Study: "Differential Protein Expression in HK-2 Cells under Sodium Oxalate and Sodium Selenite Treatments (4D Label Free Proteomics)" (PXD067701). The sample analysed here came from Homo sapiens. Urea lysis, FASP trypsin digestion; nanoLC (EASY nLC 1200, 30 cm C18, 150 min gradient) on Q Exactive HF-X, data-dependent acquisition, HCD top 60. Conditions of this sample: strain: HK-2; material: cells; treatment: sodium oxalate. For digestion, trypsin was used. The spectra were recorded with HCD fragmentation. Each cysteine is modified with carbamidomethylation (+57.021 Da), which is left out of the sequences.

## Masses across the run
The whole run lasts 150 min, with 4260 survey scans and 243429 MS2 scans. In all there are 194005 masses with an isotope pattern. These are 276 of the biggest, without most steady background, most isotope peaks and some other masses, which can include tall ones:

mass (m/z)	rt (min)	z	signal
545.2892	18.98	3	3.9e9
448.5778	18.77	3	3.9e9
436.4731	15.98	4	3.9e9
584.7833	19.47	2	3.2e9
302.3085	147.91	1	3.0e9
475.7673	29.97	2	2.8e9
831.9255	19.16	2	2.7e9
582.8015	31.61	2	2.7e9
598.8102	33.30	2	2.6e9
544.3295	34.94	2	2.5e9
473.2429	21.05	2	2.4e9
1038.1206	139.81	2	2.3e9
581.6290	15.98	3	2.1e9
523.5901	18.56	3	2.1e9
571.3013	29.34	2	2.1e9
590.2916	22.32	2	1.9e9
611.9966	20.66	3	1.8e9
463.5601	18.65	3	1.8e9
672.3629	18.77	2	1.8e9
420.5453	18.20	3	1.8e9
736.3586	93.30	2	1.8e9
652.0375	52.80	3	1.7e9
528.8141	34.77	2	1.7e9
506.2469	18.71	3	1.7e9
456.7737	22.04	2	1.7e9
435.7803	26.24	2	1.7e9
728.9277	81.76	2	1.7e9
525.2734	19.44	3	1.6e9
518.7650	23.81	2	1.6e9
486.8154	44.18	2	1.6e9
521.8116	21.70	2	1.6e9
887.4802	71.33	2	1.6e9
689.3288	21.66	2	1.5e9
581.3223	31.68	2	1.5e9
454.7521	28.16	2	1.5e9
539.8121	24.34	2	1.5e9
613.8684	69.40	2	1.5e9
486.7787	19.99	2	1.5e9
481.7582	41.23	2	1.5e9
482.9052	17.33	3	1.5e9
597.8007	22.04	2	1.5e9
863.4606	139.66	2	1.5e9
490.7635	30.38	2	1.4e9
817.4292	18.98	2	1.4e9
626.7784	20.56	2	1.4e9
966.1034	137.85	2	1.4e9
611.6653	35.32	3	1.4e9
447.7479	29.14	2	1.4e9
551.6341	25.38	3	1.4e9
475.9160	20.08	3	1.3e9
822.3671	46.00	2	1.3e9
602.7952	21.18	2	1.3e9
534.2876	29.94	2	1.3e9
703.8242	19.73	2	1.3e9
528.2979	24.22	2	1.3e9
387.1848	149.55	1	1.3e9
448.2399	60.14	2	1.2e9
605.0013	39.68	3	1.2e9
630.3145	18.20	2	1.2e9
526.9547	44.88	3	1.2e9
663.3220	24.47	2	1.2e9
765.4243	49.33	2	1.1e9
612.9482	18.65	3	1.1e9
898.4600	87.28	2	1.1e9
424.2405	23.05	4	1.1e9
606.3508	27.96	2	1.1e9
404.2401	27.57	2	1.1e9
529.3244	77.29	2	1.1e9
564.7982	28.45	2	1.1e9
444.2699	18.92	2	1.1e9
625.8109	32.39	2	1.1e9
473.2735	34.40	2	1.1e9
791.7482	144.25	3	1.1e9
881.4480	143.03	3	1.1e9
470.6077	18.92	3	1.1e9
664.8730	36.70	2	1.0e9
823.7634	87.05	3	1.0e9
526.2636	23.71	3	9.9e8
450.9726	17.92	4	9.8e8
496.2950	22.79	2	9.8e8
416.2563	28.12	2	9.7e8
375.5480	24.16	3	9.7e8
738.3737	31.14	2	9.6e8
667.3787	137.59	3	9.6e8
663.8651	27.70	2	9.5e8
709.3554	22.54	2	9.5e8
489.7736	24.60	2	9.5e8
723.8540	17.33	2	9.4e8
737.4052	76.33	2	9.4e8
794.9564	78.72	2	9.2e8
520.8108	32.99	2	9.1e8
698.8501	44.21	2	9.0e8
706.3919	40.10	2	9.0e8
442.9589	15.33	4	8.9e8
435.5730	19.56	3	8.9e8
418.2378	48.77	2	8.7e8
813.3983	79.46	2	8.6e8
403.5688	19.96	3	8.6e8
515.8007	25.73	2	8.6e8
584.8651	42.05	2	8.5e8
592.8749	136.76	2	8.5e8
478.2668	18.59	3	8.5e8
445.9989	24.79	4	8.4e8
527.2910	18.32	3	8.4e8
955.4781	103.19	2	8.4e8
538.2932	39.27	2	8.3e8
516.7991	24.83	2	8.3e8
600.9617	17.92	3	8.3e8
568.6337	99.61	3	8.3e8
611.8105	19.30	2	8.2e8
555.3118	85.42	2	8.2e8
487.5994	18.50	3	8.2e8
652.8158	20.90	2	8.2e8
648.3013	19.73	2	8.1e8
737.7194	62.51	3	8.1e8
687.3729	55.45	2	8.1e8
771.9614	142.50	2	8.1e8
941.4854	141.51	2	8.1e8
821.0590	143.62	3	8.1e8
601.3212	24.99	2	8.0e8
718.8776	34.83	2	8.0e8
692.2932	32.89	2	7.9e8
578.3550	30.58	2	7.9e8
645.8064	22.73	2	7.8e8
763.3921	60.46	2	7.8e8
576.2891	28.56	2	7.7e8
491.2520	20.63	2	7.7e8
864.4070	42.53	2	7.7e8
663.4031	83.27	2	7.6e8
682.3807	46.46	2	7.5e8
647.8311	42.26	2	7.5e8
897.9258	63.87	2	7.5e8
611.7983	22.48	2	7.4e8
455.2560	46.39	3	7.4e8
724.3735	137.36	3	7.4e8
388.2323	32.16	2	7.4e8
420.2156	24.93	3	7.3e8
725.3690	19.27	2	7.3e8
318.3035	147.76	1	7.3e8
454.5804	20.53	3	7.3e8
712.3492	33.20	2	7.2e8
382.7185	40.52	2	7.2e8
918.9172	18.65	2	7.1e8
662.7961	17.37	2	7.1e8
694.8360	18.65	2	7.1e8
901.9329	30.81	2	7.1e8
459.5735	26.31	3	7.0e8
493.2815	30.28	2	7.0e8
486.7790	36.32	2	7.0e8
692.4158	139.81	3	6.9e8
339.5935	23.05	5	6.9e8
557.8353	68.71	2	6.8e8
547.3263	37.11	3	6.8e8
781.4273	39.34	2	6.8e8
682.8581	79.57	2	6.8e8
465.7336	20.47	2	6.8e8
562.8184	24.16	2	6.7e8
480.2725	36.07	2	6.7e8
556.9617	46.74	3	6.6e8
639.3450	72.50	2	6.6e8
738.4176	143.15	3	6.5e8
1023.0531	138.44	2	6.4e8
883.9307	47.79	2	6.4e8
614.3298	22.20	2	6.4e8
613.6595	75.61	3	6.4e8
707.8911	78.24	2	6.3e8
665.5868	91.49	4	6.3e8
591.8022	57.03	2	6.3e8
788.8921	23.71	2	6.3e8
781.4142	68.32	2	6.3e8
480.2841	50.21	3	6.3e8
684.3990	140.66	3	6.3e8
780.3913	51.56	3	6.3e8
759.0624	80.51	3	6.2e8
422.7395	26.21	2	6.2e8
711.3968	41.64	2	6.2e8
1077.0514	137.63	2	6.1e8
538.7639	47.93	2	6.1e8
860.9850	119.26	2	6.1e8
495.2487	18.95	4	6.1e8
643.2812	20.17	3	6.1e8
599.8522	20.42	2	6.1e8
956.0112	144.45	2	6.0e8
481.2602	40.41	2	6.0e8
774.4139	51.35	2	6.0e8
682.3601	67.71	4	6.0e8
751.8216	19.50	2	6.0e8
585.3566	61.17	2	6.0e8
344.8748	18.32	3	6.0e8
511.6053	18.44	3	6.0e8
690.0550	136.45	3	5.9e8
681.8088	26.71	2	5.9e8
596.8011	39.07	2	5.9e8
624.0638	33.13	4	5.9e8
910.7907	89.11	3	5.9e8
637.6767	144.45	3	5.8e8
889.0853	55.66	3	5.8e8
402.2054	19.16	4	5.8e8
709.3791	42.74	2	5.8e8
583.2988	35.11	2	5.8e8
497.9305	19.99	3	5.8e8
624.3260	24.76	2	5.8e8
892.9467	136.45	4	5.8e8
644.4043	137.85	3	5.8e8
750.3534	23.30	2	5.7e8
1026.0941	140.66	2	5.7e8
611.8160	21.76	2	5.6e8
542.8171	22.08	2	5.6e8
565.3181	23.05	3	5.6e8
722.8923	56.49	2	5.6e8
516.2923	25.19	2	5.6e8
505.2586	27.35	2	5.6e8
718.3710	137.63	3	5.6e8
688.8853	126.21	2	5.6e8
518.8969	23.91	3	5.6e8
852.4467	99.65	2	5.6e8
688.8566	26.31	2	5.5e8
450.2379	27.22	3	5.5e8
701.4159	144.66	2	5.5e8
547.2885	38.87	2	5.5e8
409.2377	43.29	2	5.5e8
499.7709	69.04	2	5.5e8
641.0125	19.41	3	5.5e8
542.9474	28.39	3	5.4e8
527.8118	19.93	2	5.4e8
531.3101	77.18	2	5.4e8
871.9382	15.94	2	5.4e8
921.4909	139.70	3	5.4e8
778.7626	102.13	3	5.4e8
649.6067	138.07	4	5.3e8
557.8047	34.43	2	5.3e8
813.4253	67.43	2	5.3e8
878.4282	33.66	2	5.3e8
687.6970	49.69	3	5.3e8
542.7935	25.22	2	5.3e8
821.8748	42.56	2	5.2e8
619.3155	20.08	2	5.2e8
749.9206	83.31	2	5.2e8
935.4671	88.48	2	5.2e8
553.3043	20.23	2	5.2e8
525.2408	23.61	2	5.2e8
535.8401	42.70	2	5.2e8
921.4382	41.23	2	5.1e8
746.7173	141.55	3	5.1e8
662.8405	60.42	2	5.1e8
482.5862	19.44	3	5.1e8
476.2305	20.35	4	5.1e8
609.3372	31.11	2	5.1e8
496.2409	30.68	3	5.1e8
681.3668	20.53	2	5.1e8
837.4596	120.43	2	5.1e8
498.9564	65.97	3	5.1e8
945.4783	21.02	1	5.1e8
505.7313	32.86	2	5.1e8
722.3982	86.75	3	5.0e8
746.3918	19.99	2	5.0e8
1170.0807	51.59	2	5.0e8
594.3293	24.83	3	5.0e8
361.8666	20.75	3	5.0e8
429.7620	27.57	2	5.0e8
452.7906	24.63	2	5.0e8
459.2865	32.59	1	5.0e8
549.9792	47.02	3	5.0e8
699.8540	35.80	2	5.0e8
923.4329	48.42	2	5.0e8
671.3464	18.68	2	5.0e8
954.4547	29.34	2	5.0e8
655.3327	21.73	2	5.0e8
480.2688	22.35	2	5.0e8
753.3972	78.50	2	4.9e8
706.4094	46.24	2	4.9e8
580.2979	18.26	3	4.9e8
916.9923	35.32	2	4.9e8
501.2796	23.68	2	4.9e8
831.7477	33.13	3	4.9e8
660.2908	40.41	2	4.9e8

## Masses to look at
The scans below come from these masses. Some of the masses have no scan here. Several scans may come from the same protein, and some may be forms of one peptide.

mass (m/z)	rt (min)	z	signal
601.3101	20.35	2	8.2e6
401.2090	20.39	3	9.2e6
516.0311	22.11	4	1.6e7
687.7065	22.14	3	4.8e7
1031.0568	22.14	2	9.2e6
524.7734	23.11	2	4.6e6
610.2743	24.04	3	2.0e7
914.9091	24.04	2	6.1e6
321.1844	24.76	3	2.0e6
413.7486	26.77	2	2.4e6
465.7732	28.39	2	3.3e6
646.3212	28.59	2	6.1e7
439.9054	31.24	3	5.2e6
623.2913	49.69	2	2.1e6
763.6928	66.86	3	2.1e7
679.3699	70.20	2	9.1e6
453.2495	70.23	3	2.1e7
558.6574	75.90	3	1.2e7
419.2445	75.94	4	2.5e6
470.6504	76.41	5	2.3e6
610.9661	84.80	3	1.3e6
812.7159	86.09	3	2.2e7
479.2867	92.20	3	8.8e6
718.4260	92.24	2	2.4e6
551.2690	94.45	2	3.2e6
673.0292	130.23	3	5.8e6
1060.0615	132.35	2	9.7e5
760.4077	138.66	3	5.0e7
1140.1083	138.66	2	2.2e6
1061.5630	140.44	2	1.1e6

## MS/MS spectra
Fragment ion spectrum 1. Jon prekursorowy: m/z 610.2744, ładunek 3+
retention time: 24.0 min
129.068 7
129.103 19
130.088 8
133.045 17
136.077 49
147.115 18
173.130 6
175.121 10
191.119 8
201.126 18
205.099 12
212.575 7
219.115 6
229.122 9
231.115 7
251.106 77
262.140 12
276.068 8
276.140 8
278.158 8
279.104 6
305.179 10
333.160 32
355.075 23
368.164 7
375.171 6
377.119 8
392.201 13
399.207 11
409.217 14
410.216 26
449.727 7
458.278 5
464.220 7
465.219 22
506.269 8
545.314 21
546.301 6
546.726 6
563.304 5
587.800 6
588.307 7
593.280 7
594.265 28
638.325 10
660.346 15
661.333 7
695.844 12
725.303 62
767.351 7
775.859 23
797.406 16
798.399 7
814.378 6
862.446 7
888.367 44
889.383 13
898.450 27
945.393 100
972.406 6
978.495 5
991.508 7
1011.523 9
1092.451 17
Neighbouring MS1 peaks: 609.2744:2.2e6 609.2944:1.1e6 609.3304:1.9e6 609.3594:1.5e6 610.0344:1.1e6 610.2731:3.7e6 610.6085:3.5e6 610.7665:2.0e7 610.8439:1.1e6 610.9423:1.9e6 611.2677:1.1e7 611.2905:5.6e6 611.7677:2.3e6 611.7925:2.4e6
Proposed peptides:
1. DYCDTYLTHDSPSVR	near certain
Protein: U1 small nuclear ribonucleoprotein C (SNRPC, P09234)
Peak annotations:
175.121,y1
458.278,y4
545.314,y5
660.346,y6
797.406,y7
399.207,y7^2
898.450,y8
449.727,y8^2
1011.523,y9
506.269,y9^2
587.800,y10^2
638.325,y11^2
695.844,y12^2
775.859,y13^2
279.104,b2
767.351,y13-NH3^2
251.106,a2
377.119,internal CDT
133.045,imm C(cam)
136.077,imm Y

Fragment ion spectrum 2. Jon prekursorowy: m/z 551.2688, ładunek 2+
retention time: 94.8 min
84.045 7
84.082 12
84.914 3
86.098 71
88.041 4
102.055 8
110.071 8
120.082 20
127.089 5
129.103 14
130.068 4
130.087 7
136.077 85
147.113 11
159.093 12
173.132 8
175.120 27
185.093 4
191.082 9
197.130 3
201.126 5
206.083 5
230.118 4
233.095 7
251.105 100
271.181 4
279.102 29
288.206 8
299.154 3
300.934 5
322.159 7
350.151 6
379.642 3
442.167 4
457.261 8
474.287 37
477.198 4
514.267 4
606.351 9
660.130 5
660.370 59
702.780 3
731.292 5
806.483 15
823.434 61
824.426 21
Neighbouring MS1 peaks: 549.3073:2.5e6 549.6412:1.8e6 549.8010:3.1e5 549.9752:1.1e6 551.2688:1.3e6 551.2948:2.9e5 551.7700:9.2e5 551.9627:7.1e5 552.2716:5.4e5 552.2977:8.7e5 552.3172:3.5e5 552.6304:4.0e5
Proposed peptides:
1. DYYWWLR	near certain
Protein: D-beta-hydroxybutyrate dehydrogenase, mitochondrial (BDH1, Q02338)
Peak annotations:
175.120,y1
288.206,y2
474.287,y3
660.370,y4
823.434,y5
279.102,b2
442.167,b3
271.181,y2-NH3
457.261,y3-NH3
88.041,a1
251.105,a2
322.159,internal YW-CO
350.151,internal YW
86.098,imm L/I
136.077,imm Y
159.093,imm W

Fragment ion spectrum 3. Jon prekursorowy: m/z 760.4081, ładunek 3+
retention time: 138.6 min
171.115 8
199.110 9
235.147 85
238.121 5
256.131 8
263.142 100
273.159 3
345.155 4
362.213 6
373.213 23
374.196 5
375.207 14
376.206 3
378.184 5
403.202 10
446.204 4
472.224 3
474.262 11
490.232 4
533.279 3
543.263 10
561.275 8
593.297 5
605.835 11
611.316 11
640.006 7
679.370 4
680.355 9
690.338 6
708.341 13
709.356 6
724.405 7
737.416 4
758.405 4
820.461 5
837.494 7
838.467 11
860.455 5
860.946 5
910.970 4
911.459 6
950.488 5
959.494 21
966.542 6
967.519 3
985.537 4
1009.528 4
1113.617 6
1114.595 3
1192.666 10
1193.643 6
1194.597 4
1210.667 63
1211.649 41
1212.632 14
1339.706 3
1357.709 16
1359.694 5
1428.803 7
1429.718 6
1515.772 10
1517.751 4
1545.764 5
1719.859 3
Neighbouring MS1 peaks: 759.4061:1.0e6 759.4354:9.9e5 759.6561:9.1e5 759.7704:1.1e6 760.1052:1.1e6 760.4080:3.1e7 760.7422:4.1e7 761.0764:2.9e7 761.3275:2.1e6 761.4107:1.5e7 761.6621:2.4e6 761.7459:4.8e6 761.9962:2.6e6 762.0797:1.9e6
Proposed peptides:
1. VYVPTGFSAFPFELLHTPEK	near certain
Protein: Epoxide hydrolase 1 (EPHX1, P07099)
Peak annotations:
373.213,y3
474.262,y4
611.316,y5
724.405,y6
837.494,y7
966.542,y8
1113.617,y9
1210.667,y10
605.835,y10^2
1357.709,y11
679.370,y11^2
1515.772,y13
758.405,y13^2
1719.859,y15
860.455,y15^2
910.970,y16^2
959.494,y17^2
640.006,y17^3
263.142,b2
362.213,b3
593.297,y5-H2O
820.461,y7-NH3
1192.666,y10-H2O
1193.643,y10-NH3
1339.706,y11-H2O
950.488,y17-H2O^2
235.147,a2
171.115,internal PT-CO
199.110,internal PT
238.121,internal PTG-H2O
256.131,internal PTG
403.202,internal PTGF
490.232,internal PTGFS
561.275,internal PTGFSA

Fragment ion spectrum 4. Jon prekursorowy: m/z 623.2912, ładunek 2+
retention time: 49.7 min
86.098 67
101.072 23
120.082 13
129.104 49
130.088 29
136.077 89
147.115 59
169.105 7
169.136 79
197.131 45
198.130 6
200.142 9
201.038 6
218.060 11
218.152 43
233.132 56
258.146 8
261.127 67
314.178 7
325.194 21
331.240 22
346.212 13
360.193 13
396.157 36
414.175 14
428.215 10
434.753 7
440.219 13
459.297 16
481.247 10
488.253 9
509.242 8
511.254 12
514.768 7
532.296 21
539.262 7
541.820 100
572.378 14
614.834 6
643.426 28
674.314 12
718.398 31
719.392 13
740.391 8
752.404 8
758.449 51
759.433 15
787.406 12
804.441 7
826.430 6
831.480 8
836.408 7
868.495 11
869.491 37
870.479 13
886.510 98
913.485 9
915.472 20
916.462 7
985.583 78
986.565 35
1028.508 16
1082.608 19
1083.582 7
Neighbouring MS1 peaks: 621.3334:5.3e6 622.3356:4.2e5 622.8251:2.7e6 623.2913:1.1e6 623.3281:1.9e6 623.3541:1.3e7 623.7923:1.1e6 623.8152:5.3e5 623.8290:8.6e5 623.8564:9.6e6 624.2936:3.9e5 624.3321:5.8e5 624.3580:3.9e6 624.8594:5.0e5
Proposed peptides:
1. GCDSGFGFSLAK	near certain
Protein: D-beta-hydroxybutyrate dehydrogenase, mitochondrial (BDH1, Q02338)
Peak annotations:
147.115,y1
218.152,y2
331.240,y3
826.430,y8
913.485,y9
1028.508,y10
514.768,y10^2
218.060,b2
129.104,y1-H2O
130.088,y1-NH3
200.142,y2-H2O
752.404,y7-NH3
86.098,imm L/I
120.082,imm F

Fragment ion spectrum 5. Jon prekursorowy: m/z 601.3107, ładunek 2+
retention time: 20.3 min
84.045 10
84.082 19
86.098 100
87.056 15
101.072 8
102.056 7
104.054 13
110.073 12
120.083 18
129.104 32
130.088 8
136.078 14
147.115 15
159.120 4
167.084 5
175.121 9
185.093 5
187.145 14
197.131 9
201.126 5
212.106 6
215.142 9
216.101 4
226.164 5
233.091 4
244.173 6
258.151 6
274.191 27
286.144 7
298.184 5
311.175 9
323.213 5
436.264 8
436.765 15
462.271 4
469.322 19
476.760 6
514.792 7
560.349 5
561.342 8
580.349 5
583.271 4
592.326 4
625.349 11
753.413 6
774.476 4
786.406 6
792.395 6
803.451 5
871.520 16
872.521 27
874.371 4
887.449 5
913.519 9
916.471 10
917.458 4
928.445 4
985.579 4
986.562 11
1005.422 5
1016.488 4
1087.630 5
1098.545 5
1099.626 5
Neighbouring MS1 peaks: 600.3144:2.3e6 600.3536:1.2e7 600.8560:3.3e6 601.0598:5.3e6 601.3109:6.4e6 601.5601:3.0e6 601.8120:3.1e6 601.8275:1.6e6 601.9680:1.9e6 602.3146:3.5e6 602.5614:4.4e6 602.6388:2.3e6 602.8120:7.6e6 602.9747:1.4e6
Proposed peptides:
1. DGIYQHVDVR	likely
Protein: Transcription elongation factor SPT6 (SUPT6H, Q7KZ85), if the peptide is right
Peak annotations:
175.121,y1
274.191,y2
625.349,y5
753.413,y6
916.471,y7
286.144,b3
258.151,a3
84.045,imm Q-NH3
86.098,imm L/I
101.072,imm Q
110.073,imm H
136.078,imm Y

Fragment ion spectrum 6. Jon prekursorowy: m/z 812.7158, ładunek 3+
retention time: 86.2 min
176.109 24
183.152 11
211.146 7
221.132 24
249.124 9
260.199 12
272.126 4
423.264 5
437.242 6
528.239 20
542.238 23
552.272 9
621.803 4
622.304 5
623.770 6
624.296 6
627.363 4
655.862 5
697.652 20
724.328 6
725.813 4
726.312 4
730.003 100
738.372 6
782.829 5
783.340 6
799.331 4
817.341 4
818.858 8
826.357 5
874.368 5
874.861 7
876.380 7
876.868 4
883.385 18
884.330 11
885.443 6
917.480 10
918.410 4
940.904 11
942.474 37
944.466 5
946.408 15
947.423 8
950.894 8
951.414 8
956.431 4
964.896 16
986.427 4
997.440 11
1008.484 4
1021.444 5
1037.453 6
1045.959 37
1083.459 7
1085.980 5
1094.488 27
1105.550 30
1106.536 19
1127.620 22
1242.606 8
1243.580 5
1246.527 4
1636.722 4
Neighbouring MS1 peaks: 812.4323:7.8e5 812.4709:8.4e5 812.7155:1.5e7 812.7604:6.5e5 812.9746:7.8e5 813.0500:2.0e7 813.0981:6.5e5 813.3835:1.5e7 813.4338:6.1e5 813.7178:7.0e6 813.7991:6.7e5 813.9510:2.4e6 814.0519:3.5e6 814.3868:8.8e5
Proposed peptides:
1. FTPPLEDSCFHYGFNSNYLK	near certain
Protein: Epoxide hydrolase 1 (EPHX1, P07099)
Peak annotations:
260.199,y2
423.264,y3
738.372,y6
885.443,y7
942.474,y8
1105.550,y9
1242.606,y10
621.803,y10^2
1636.722,y13
818.858,y13^2
876.380,y14^2
940.904,y15^2
997.440,y16^2
1045.959,y17^2
697.652,y17^3
1094.488,y18^2
730.003,y18^3
249.124,b2
1037.453,y17-NH3^2
1085.980,y18-NH3^2
221.132,a2
437.242,internal PPLE
552.272,internal PPLED
622.304,y10^2+i

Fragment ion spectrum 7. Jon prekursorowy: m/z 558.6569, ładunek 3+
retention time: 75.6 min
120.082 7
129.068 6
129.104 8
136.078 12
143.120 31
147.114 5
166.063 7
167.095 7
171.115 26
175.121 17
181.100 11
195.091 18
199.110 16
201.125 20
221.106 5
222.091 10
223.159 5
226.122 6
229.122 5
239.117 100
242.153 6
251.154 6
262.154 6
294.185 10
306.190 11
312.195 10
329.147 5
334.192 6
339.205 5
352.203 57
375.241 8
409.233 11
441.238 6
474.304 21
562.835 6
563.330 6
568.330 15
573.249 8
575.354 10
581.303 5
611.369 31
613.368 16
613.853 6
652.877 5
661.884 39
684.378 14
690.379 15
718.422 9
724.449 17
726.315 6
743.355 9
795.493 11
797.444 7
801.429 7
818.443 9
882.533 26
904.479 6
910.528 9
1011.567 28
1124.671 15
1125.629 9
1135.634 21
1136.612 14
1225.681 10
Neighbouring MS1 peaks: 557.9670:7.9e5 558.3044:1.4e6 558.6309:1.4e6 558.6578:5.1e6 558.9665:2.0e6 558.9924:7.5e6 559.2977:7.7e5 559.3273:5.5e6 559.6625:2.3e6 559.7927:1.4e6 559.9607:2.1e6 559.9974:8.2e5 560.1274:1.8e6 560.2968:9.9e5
Proposed peptides:
1. THLPTIESAIHSVLR	near certain
Protein: Isoform 4 of Inhibitor of nuclear factor kappa-B kinase-interacting protein (IKBIP, Q70UQ0-4)
Peak annotations:
175.121,y1
474.304,y4
611.369,y5
306.190,y5^2
724.449,y6
795.493,y7
882.533,y8
1011.567,y9
1124.671,y10
562.835,y10^2
1225.681,y11
613.368,y11^2
661.884,y12^2
718.422,y13^2
239.117,b2
352.203,b3
652.877,y12-H2O^2
221.106,b2-H2O
334.192,b3-H2O
171.115,internal PT-CO
181.100,internal PT-H2O
199.110,internal PT
223.159,internal HL-CO
251.154,internal HL
294.185,internal LPT-H2O
312.195,internal LPT
441.238,internal PTIE

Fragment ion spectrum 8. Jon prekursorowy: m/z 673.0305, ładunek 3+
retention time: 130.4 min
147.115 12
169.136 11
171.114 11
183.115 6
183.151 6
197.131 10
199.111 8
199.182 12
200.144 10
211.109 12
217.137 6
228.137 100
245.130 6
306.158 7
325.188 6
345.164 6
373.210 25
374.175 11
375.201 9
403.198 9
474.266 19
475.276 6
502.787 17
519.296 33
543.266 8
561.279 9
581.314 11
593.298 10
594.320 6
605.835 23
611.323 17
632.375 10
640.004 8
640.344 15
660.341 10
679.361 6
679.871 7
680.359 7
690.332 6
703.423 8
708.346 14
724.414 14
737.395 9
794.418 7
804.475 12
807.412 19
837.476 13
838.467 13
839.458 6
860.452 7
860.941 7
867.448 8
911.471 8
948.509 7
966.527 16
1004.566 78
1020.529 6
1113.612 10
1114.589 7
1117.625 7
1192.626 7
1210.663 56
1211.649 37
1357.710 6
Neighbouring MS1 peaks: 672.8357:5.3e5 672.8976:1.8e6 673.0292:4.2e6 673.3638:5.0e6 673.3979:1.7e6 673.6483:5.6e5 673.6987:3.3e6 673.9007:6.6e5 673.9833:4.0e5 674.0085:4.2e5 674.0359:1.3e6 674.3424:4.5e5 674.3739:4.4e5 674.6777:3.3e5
Relative to scan 3, the neutral mass is about 262.13 Da lighter. Recurring here: that scan's y8, y9, y10, y10^2, y11, y11^2, y15^2 and y17^3.
Proposed peptides:
1. VPTGFSAFPFELLHTPEK	near certain
Protein: Epoxide hydrolase 1 (EPHX1, P07099)
Peak annotations:
147.115,y1
373.210,y3
474.266,y4
611.323,y5
306.158,y5^2
724.414,y6
837.476,y7
966.527,y8
1113.612,y9
1210.663,y10
605.835,y10^2
1357.710,y11
679.361,y11^2
860.452,y15^2
640.004,y17^3
197.131,b2
660.341,b7
807.412,b8
593.298,y5-H2O
948.509,y8-H2O
1192.626,y10-H2O
169.136,a2
374.175,internal PFE
640.344,y17^3+i

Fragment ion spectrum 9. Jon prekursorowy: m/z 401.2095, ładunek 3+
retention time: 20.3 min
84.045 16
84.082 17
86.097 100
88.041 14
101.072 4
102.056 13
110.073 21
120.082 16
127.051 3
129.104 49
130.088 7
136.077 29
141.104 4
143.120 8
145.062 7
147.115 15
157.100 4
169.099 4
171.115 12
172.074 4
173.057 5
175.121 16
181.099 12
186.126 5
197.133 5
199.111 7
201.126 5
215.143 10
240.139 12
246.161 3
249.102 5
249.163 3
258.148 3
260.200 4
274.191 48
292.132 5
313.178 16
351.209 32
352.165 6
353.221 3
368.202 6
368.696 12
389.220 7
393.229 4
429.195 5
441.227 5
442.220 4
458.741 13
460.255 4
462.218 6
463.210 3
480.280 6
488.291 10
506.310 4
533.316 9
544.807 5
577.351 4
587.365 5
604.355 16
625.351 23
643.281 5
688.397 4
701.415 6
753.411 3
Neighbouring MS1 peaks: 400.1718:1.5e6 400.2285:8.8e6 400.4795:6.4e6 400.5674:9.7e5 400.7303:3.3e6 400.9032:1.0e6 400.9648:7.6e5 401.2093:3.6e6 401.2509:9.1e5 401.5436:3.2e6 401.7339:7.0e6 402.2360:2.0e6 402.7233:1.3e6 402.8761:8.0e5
Proposed peptides:
1. DGIYQHVDVR	near certain
Protein: Transcription elongation factor SPT6 (SUPT6H, Q7KZ85)
Peak annotations:
175.121,y1
274.191,y2
389.220,y3
488.291,y4
625.351,y5
313.178,y5^2
753.411,y6
458.741,y7^2
173.057,b2
368.202,y6-H2O^2
368.696,y6-NH3^2
88.041,a1
145.062,a2
258.148,a3
143.120,internal GI-CO
171.115,internal GI
292.132,internal YQ
352.165,internal HVD
429.195,internal YQH
84.045,imm Q-NH3
86.097,imm L/I
101.072,imm Q
110.073,imm H
136.077,imm Y

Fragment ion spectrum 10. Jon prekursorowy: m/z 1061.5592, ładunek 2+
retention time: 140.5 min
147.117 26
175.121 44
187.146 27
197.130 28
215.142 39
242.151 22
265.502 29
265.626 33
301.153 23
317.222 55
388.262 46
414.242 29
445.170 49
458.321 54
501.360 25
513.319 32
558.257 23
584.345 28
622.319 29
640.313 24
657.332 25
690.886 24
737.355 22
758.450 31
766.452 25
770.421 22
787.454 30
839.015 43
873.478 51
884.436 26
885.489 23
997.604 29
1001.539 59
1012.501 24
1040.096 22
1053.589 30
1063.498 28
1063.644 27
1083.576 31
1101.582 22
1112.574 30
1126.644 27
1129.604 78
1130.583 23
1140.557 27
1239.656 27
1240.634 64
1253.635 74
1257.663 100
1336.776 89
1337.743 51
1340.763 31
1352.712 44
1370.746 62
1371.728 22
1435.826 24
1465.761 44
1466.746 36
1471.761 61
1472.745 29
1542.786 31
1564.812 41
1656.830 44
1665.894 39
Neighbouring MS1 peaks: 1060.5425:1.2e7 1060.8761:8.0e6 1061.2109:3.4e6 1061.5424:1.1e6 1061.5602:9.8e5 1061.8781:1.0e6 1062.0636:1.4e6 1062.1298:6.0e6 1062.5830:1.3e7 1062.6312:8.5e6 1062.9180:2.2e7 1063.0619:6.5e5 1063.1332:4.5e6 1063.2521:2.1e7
Proposed peptides:
1. SNNEIVLVLQQFDFNVDK	very likely
Protein: SPATS2-like protein (SPATS2L, Q9NUQ6)
Peak annotations:
622.319,y5
737.355,y6
884.436,y7
1140.557,y9
1253.635,y10
1352.712,y11
1465.761,y12
1564.812,y13
445.170,b4
558.257,b5
657.332,b6
770.421,b7

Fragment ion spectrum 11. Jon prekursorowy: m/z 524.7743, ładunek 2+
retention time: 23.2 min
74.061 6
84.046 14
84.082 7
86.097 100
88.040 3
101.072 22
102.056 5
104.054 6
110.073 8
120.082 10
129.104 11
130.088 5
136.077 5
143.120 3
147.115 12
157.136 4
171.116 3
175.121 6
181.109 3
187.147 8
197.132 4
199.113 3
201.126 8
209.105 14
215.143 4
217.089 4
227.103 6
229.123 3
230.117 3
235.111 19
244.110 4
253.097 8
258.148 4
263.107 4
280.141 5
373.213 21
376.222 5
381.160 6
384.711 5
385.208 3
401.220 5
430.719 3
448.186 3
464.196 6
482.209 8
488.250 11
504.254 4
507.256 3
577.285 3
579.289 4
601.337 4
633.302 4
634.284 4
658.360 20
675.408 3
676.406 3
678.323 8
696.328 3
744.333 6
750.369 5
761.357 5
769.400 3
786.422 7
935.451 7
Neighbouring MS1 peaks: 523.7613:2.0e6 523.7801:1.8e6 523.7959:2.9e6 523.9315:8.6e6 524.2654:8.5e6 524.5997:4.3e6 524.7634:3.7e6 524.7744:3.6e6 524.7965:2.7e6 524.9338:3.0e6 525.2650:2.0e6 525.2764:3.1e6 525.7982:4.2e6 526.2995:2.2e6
Proposed peptides:
1. LGQGWMTQK	very likely
Protein: Epoxide hydrolase 1 (EPHX1, P07099)
Peak annotations:
147.115,y1
376.222,y3
750.369,y6
935.451,y8
171.116,b2
129.104,y1-H2O
130.088,y1-NH3
258.148,y2-NH3
430.719,y7-H2O^2
143.120,a2
74.061,imm T
84.046,imm Q-NH3
84.082,imm K-NH3
86.097,imm L/I
101.072,imm Q
104.054,imm M

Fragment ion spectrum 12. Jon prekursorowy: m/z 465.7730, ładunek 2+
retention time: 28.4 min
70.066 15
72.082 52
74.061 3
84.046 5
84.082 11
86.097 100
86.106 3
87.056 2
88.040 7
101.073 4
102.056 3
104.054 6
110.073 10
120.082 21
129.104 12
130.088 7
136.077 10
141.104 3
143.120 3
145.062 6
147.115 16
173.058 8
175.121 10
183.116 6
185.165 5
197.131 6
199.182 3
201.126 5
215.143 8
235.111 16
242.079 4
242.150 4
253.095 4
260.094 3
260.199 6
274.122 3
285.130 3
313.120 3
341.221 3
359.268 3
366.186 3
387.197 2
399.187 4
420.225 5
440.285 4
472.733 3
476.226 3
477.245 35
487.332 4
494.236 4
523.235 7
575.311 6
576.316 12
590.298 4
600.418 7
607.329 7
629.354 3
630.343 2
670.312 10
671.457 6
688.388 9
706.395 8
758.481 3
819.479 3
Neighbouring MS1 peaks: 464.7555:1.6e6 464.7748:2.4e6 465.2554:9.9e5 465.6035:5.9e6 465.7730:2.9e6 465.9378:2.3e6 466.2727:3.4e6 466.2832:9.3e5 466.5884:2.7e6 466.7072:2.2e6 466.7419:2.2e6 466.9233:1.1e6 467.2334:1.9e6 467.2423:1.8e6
Proposed peptides:
1. DGSAIQVLK	near certain
Protein: SPATS2-like protein (SPATS2L, Q9NUQ6)
Peak annotations:
147.115,y1
260.199,y2
359.268,y3
487.332,y4
600.418,y5
671.457,y6
758.481,y7
173.058,b2
260.094,b3
129.104,y1-H2O
130.088,y1-NH3
242.079,b3-H2O
313.120,b4-H2O
88.040,a1
145.062,a2
341.221,internal IQV
72.082,imm V
84.046,imm Q-NH3
84.082,imm K-NH3
86.097,imm L/I
101.073,imm Q

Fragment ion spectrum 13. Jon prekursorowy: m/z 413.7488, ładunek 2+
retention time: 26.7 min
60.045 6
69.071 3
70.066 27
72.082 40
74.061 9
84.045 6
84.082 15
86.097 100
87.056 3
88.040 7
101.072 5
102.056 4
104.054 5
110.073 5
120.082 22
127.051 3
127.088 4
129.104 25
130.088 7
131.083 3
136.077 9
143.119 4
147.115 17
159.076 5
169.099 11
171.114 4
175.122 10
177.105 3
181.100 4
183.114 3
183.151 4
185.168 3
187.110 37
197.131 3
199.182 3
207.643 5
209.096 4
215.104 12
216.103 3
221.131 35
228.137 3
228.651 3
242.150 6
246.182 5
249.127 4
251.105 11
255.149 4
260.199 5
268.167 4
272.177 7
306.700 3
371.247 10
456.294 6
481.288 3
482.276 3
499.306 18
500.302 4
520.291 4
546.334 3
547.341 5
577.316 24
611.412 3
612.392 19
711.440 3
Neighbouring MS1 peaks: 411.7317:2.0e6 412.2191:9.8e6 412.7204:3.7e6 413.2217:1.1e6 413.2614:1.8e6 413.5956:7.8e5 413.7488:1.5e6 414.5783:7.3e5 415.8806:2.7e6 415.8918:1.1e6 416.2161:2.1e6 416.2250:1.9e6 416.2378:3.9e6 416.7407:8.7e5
Proposed peptides:
1. DVIQVPR	very likely
Protein: Fragile X messenger ribonucleoprotein 1 (FMR1, Q06787)
Peak annotations:
175.122,y1
272.177,y2
371.247,y3
499.306,y4
612.392,y5
306.700,y5^2
215.104,b2
255.149,y2-NH3
482.276,y4-NH3
88.040,a1
187.110,a2
197.131,internal VP
228.137,internal QV
70.066,imm P
72.082,imm V
84.045,imm Q-NH3
86.097,imm L/I
101.072,imm Q

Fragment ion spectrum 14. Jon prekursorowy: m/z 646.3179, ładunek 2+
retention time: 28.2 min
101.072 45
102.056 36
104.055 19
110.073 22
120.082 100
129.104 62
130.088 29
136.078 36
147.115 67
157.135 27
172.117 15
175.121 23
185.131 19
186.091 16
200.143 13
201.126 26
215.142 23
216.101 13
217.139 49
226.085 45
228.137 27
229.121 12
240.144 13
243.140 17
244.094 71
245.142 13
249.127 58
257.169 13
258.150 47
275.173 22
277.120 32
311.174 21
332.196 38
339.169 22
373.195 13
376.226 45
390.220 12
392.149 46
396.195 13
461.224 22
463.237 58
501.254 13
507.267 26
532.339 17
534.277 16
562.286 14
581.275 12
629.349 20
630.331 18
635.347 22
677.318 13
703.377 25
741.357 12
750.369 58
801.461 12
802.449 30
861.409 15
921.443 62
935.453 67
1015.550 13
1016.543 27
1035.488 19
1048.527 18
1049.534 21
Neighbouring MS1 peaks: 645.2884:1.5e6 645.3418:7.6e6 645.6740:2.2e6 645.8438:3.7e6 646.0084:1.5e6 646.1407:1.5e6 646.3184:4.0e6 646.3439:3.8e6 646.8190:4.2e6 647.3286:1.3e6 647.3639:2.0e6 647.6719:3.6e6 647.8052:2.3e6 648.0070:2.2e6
Relative to scan 11, the neutral mass is about 243.09 Da heavier. Shared peaks include scan 11's y1, y3, y6 and y8.
Proposed peptides:
1. ENLGQGWMTQK	near certain
Protein: Epoxide hydrolase 1 (EPHX1, P07099)
Peak annotations:
147.115,y1
275.173,y2
376.226,y3
507.267,y4
750.369,y6
935.453,y8
1048.527,y9
244.094,b2
129.104,y1-H2O
130.088,y1-NH3
258.150,y2-NH3
861.409,y7-NH3
226.085,b2-H2O
339.169,b3-H2O
396.195,b4-H2O
581.275,b6-H2O
102.056,a1
216.101,a2
101.072,imm Q
104.055,imm M
1049.534,y9+i

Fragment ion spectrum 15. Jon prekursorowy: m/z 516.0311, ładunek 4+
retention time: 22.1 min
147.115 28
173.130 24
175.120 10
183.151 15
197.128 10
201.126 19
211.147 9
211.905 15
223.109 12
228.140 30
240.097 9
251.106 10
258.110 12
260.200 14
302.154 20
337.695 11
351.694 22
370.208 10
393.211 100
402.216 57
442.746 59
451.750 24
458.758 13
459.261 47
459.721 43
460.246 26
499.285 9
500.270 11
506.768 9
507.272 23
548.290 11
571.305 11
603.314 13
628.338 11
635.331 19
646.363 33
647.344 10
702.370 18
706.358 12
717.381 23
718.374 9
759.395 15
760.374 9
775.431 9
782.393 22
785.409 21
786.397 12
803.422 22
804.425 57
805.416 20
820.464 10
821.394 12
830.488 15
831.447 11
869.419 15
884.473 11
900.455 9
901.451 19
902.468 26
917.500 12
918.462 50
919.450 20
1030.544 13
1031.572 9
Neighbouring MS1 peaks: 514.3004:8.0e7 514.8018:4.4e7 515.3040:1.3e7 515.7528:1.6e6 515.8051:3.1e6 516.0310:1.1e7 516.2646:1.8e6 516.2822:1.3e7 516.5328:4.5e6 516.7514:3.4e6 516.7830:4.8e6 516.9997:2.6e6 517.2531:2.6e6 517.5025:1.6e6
Proposed peptides:
1. HIHSQVTVQINSAEQEIK	near certain
Protein: Isoform 4 of Inhibitor of nuclear factor kappa-B kinase-interacting protein (IKBIP, Q70UQ0-4)
Peak annotations:
147.115,y1
260.200,y2
717.381,y6
804.425,y7
918.462,y8
459.721,y8^2
603.314,b5
302.154,b5^2
702.370,b6
351.694,b6^2
803.422,b7
402.216,b7^2
902.468,b8
451.750,b8^2
1030.544,b9
901.451,b16^2
499.285,y4-H2O
500.270,y4-NH3
628.338,y5-H2O
900.455,y8-H2O
507.272,y9-H2O^2
571.305,y10-H2O^2
370.208,b3-H2O
785.409,b7-H2O
786.397,b7-NH3
393.211,b7-H2O^2
884.473,b8-H2O
442.746,b8-H2O^2
506.768,b9-H2O^2
775.431,a7
173.130,internal VT-CO
201.126,internal VT
258.110,internal EQ

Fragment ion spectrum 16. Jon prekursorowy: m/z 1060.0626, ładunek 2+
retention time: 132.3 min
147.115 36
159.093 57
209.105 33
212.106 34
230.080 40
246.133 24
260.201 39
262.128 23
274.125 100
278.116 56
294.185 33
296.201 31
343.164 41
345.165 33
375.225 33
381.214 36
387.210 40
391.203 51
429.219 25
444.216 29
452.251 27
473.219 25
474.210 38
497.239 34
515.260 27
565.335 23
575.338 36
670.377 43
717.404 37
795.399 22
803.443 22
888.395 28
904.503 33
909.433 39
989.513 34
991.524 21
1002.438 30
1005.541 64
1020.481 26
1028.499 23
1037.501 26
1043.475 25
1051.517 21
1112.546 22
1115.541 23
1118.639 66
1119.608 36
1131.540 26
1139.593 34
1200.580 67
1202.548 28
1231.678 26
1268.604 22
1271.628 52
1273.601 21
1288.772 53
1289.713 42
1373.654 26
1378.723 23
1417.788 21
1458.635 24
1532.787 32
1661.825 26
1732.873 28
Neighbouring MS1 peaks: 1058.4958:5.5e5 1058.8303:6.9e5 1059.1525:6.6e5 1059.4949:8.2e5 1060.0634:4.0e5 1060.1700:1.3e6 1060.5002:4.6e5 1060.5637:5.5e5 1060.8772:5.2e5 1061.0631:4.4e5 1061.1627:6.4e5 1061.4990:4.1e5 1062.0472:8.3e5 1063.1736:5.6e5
Proposed peptides:
1. ICLAEDEGLLTTDISIDLK	near certain
Protein: Transcription elongation factor SPT6 (SUPT6H, Q7KZ85)
Peak annotations:
147.115,y1
260.201,y2
375.225,y3
575.338,y5
803.443,y7
904.503,y8
1005.541,y9
1118.639,y10
1417.788,y13
1532.787,y14
1661.825,y15
1732.873,y16
274.125,b2
387.210,b3
1051.517,precursor-NH3^2

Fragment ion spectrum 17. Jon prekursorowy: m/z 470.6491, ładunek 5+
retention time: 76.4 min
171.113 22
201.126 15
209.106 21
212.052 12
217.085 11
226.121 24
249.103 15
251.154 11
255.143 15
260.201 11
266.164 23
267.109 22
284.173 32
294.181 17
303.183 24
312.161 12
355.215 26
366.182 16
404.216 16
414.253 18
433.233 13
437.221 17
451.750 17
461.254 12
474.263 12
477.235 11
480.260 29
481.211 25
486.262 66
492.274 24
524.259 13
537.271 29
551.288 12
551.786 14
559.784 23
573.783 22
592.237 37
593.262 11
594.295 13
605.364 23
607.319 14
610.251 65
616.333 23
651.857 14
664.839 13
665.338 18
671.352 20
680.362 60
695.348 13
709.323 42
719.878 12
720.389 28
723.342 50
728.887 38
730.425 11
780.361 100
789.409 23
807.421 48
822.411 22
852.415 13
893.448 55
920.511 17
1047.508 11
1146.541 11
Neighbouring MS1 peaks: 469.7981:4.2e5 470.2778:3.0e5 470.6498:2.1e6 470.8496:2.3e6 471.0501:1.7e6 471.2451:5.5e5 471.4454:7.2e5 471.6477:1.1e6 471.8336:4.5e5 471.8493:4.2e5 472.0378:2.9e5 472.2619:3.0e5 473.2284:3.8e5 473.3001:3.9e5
Proposed peptides:
1. SIGEDVYEKPISELDRLEEK	very likely
Protein: Filamin-A-interacting protein 1 (FILIP1, Q7Z7B0)
Peak annotations:
789.409,y6
451.750,y7^2
559.784,y9^2
616.333,y10^2
201.126,b2
720.389,y12-NH3^2
607.319,b11-H2O^2

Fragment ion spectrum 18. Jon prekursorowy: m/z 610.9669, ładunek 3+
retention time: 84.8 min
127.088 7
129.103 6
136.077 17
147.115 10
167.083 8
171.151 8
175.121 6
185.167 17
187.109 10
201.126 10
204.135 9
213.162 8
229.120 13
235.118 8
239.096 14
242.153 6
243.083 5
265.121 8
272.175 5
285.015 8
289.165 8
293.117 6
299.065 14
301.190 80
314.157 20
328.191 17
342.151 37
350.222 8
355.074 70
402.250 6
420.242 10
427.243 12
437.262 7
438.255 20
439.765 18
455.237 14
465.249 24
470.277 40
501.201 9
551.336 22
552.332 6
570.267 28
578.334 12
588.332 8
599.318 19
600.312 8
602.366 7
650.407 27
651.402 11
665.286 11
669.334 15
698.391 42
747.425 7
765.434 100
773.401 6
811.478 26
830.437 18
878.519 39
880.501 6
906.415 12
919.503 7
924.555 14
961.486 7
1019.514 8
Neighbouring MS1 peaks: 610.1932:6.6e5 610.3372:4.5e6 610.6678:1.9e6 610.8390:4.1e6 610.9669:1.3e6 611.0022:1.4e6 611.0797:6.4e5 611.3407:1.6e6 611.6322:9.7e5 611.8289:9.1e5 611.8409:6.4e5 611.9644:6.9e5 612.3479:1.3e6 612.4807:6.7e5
Proposed peptides:
1. DAENAIQQMGGQWLGGR	very likely
Protein: Cytotoxic granule associated RNA binding protein TIA1 (TIA1, P31483)
Peak annotations:
175.121,y1
289.165,y3
402.250,y4
588.332,y5
830.437,y8
961.486,y9
501.201,b5

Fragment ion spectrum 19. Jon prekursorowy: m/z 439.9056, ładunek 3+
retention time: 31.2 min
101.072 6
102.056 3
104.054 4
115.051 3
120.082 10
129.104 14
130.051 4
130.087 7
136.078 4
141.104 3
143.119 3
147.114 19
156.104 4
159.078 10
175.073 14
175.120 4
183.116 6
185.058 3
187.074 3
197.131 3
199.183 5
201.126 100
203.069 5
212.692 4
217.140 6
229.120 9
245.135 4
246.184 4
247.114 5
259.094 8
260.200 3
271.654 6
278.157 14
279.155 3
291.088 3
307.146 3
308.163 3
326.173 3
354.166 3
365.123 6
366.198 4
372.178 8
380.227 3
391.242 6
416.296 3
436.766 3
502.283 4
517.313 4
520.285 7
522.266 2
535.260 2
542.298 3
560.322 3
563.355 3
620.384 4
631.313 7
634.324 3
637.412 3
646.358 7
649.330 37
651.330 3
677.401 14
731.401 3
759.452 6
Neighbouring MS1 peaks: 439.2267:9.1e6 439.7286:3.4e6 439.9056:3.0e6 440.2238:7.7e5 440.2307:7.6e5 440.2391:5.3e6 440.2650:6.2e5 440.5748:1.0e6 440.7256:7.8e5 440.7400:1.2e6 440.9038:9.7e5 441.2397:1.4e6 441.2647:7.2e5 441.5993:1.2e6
Proposed peptides:
1. DAQMLIEDVKR	very likely
Protein: Transcription elongation factor SPT6 (SUPT6H, Q7KZ85)
Peak annotations:
175.120,y1
517.313,y4
646.358,y5
759.452,y6
380.227,y6^2
436.766,y7^2
502.283,y8^2
187.074,b2
159.078,a2
101.072,imm Q
102.056,imm E
104.054,imm M

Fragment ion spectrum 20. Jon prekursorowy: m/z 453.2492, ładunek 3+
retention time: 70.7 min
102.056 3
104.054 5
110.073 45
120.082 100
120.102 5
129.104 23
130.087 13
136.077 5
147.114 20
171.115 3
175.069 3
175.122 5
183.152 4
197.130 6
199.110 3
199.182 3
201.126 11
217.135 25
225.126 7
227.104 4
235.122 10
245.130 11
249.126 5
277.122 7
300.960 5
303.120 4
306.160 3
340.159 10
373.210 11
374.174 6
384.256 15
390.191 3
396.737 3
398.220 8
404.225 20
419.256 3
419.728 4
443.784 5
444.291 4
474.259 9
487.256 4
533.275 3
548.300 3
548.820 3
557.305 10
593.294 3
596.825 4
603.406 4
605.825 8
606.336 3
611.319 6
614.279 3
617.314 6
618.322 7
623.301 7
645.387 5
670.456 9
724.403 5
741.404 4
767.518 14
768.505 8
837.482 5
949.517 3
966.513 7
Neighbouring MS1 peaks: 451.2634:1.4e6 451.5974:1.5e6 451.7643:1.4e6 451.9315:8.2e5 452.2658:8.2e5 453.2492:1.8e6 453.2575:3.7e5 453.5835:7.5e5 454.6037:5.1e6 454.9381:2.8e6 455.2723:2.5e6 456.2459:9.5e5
Compared with scan 8, the neutral mass is about 659.34 Da lighter. Shared peaks include scan 8's y1, y3, y4, y5, y5^2, y6, y7 and y10^2.
Proposed peptides:
1. FPFELLHTPEK	near certain
Protein: Epoxide hydrolase 1 (EPHX1, P07099)
Peak annotations:
147.114,y1
373.210,y3
474.259,y4
611.319,y5
306.160,y5^2
724.403,y6
837.482,y7
557.305,y9^2
605.825,y10^2
404.225,y10^3
245.130,b2
129.104,y1-H2O
130.087,y1-NH3
548.300,y9-H2O^2
596.825,y10-H2O^2
217.135,a2
171.115,internal TP-CO
199.110,internal TP
227.104,internal PE
249.126,internal FE-CO
277.122,internal FE
374.174,internal PFE
487.256,internal PFEL
102.056,imm E
110.073,imm H
120.082,imm F

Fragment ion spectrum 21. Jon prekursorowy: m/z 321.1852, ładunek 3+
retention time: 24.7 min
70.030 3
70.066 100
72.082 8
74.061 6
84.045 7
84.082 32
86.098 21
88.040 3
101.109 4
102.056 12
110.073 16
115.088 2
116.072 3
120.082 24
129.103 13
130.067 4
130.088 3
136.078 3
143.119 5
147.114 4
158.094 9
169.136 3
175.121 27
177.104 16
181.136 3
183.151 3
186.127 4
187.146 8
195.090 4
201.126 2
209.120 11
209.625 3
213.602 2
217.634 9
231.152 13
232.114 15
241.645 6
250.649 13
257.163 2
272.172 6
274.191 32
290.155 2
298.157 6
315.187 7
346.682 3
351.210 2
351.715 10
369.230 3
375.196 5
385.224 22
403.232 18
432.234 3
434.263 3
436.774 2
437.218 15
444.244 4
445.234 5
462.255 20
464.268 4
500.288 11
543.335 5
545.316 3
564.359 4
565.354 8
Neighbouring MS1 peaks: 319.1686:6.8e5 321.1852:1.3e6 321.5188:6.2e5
Proposed peptides:
1. KWFPEVR	very likely
Protein: Ras-related C3 botulinum toxin substrate 2 (RAC2, P15153)
Peak annotations:
175.121,y1
274.191,y2
403.232,y3
500.288,y4
250.649,y4^2
315.187,b2
158.094,b2^2
462.255,b3
257.163,y2-NH3
385.224,y3-H2O
241.645,y4-H2O^2
298.157,b2-NH3
444.244,b3-H2O
445.234,b3-NH3
101.109,a1
434.263,a3
70.066,imm P
72.082,imm V
84.045,imm E-H2O
84.082,imm K-NH3
102.056,imm E
120.082,imm F

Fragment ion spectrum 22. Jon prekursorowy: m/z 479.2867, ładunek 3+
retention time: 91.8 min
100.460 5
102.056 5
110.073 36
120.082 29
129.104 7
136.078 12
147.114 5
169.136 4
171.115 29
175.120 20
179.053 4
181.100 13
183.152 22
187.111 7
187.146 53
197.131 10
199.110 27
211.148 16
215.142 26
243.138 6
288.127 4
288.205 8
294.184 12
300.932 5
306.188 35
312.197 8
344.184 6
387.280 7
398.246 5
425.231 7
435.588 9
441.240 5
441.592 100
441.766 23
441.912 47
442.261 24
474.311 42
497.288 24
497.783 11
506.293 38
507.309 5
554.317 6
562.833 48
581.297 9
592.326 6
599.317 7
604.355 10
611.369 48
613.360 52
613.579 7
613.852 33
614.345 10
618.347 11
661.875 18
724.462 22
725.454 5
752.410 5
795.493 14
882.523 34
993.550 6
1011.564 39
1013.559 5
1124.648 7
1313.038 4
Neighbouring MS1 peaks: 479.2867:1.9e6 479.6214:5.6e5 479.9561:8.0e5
Against scan 7, this peptide measures about 238.11 Da lighter. The peaks in common include that scan's y6, y7, y8, y9, y10, y10^2, y11^2 and y12^2.
Proposed peptides:
1. LPTIESAIHSVLR	near certain
Protein: Isoform 4 of Inhibitor of nuclear factor kappa-B kinase-interacting protein (IKBIP, Q70UQ0-4)
Peak annotations:
175.120,y1
288.205,y2
387.280,y3
474.311,y4
611.369,y5
306.188,y5^2
724.462,y6
795.493,y7
398.246,y7^2
882.523,y8
441.766,y8^2
1011.564,y9
506.293,y9^2
1124.648,y10
562.833,y10^2
613.360,y11^2
661.875,y12^2
441.592,y12^3
211.148,b2
312.197,b3
554.317,b5
993.550,y9-H2O
497.288,y9-H2O^2
497.783,y9-NH3^2
604.355,y11-H2O^2
294.184,b3-H2O
183.152,a2
171.115,internal PT-CO
181.100,internal PT-H2O
187.111,internal SV
187.146,internal TI-CO
197.131,internal TI-H2O
199.110,internal PT
215.142,internal TI
243.138,internal IE
344.184,internal TIE
441.240,internal PTIE
102.056,imm E
110.073,imm H

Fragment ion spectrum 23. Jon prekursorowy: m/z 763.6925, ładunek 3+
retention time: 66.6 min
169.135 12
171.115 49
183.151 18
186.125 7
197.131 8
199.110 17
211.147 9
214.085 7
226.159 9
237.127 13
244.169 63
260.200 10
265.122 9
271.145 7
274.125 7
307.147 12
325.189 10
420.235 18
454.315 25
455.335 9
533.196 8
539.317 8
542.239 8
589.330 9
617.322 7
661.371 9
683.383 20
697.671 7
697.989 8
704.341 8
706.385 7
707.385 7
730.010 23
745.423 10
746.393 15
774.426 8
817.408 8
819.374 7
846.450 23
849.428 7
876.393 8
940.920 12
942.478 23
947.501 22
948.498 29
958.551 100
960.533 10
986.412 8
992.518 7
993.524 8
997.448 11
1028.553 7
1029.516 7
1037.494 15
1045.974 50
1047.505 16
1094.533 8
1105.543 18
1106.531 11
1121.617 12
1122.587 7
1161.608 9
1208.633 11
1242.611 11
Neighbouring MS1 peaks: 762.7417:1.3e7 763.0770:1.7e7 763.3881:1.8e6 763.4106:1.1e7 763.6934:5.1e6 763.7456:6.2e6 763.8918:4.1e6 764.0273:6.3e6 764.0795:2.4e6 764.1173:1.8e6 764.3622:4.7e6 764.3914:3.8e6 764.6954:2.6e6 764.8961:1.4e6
Compared with scan 6, the neutral mass is about 147.07 Da lighter. The peaks in common include that scan's y8, y9, y10, y14^2, y15^2, y16^2, y17^2 and y18^3.
Proposed peptides:
1. TPPLEDSCFHYGFNSNYLK	very likely
Protein: Epoxide hydrolase 1 (EPHX1, P07099)
Peak annotations:
260.200,y2
942.478,y8
1105.543,y9
1242.611,y10
876.393,y14^2
940.920,y15^2
997.448,y16^2
1045.974,y17^2
730.010,y18^3
199.110,b2
171.115,a2

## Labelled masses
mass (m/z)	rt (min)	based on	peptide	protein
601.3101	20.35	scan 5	DGIYQHVDVR (uncertain)	SUPT6H, if the peptide is right
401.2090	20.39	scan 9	DGIYQHVDVR	SUPT6H
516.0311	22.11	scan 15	HIHSQVTVQINSAEQEIK	IKBIP
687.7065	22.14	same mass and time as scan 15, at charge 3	HIHSQVTVQINSAEQEIK	IKBIP
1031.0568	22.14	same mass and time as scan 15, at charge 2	HIHSQVTVQINSAEQEIK	IKBIP
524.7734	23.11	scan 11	LGQGWMTQK	EPHX1
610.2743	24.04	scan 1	DYCDTYLTHDSPSVR	SNRPC
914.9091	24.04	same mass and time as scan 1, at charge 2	DYCDTYLTHDSPSVR	SNRPC
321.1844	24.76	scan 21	KWFPEVR	RAC2
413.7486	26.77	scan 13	DVIQVPR	FMR1
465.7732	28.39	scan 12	DGSAIQVLK	SPATS2L
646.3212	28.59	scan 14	ENLGQGWMTQK	EPHX1
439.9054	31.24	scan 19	DAQMLIEDVKR	SUPT6H
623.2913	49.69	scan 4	GCDSGFGFSLAK	BDH1
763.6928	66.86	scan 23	TPPLEDSCFHYGFNSNYLK	EPHX1
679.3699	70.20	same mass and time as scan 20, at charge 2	FPFELLHTPEK	EPHX1
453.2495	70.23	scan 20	FPFELLHTPEK	EPHX1
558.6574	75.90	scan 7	THLPTIESAIHSVLR	IKBIP
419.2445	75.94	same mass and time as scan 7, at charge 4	THLPTIESAIHSVLR	IKBIP
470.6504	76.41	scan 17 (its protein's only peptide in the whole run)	SIGEDVYEKPISELDRLEEK	FILIP1 (rests on one peptide)
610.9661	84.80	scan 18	DAENAIQQMGGQWLGGR	TIA1
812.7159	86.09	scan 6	FTPPLEDSCFHYGFNSNYLK	EPHX1
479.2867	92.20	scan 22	LPTIESAIHSVLR	IKBIP
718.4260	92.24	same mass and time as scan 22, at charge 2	LPTIESAIHSVLR	IKBIP
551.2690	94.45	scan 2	DYYWWLR	BDH1
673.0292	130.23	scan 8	VPTGFSAFPFELLHTPEK	EPHX1
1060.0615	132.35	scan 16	ICLAEDEGLLTTDISIDLK	SUPT6H
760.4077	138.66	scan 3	VYVPTGFSAFPFELLHTPEK	EPHX1
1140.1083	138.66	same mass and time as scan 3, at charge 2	VYVPTGFSAFPFELLHTPEK	EPHX1
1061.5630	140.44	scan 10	SNNEIVLVLQQFDFNVDK	SPATS2L

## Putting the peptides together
- Scans 2 and 4: 2 peptides of D-beta-hydroxybutyrate dehydrogenase, mitochondrial (BDH1, Q02338). These scans cover residues 62-73 and 319-325 of its 343 residues.
- Scans 3, 6, 8, 11, 14, 20 and 23: 7 peptides of Epoxide hydrolase 1 (EPHX1, P07099). These scans cover residues 72-91, 376-386 and 392-411 of its 455 residues.
- Scans 7, 15 and 22: 3 peptides of Isoform 4 of Inhibitor of nuclear factor kappa-B kinase-interacting protein (IKBIP, Q70UQ0-4). These scans cover residues 179-196 and 271-285 of its 377 residues.
- Scans 9, 16 and 19: 3 peptides of Transcription elongation factor SPT6 (SUPT6H, Q7KZ85). These scans cover residues 656-674, 856-866 and 1375-1384 of its 1726 residues. Scan 5 may belong here too.
- Scans 10 and 12: 2 peptides of SPATS2-like protein (SPATS2L, Q9NUQ6). These scans cover residues 25-42 and 49-57 of its 558 residues.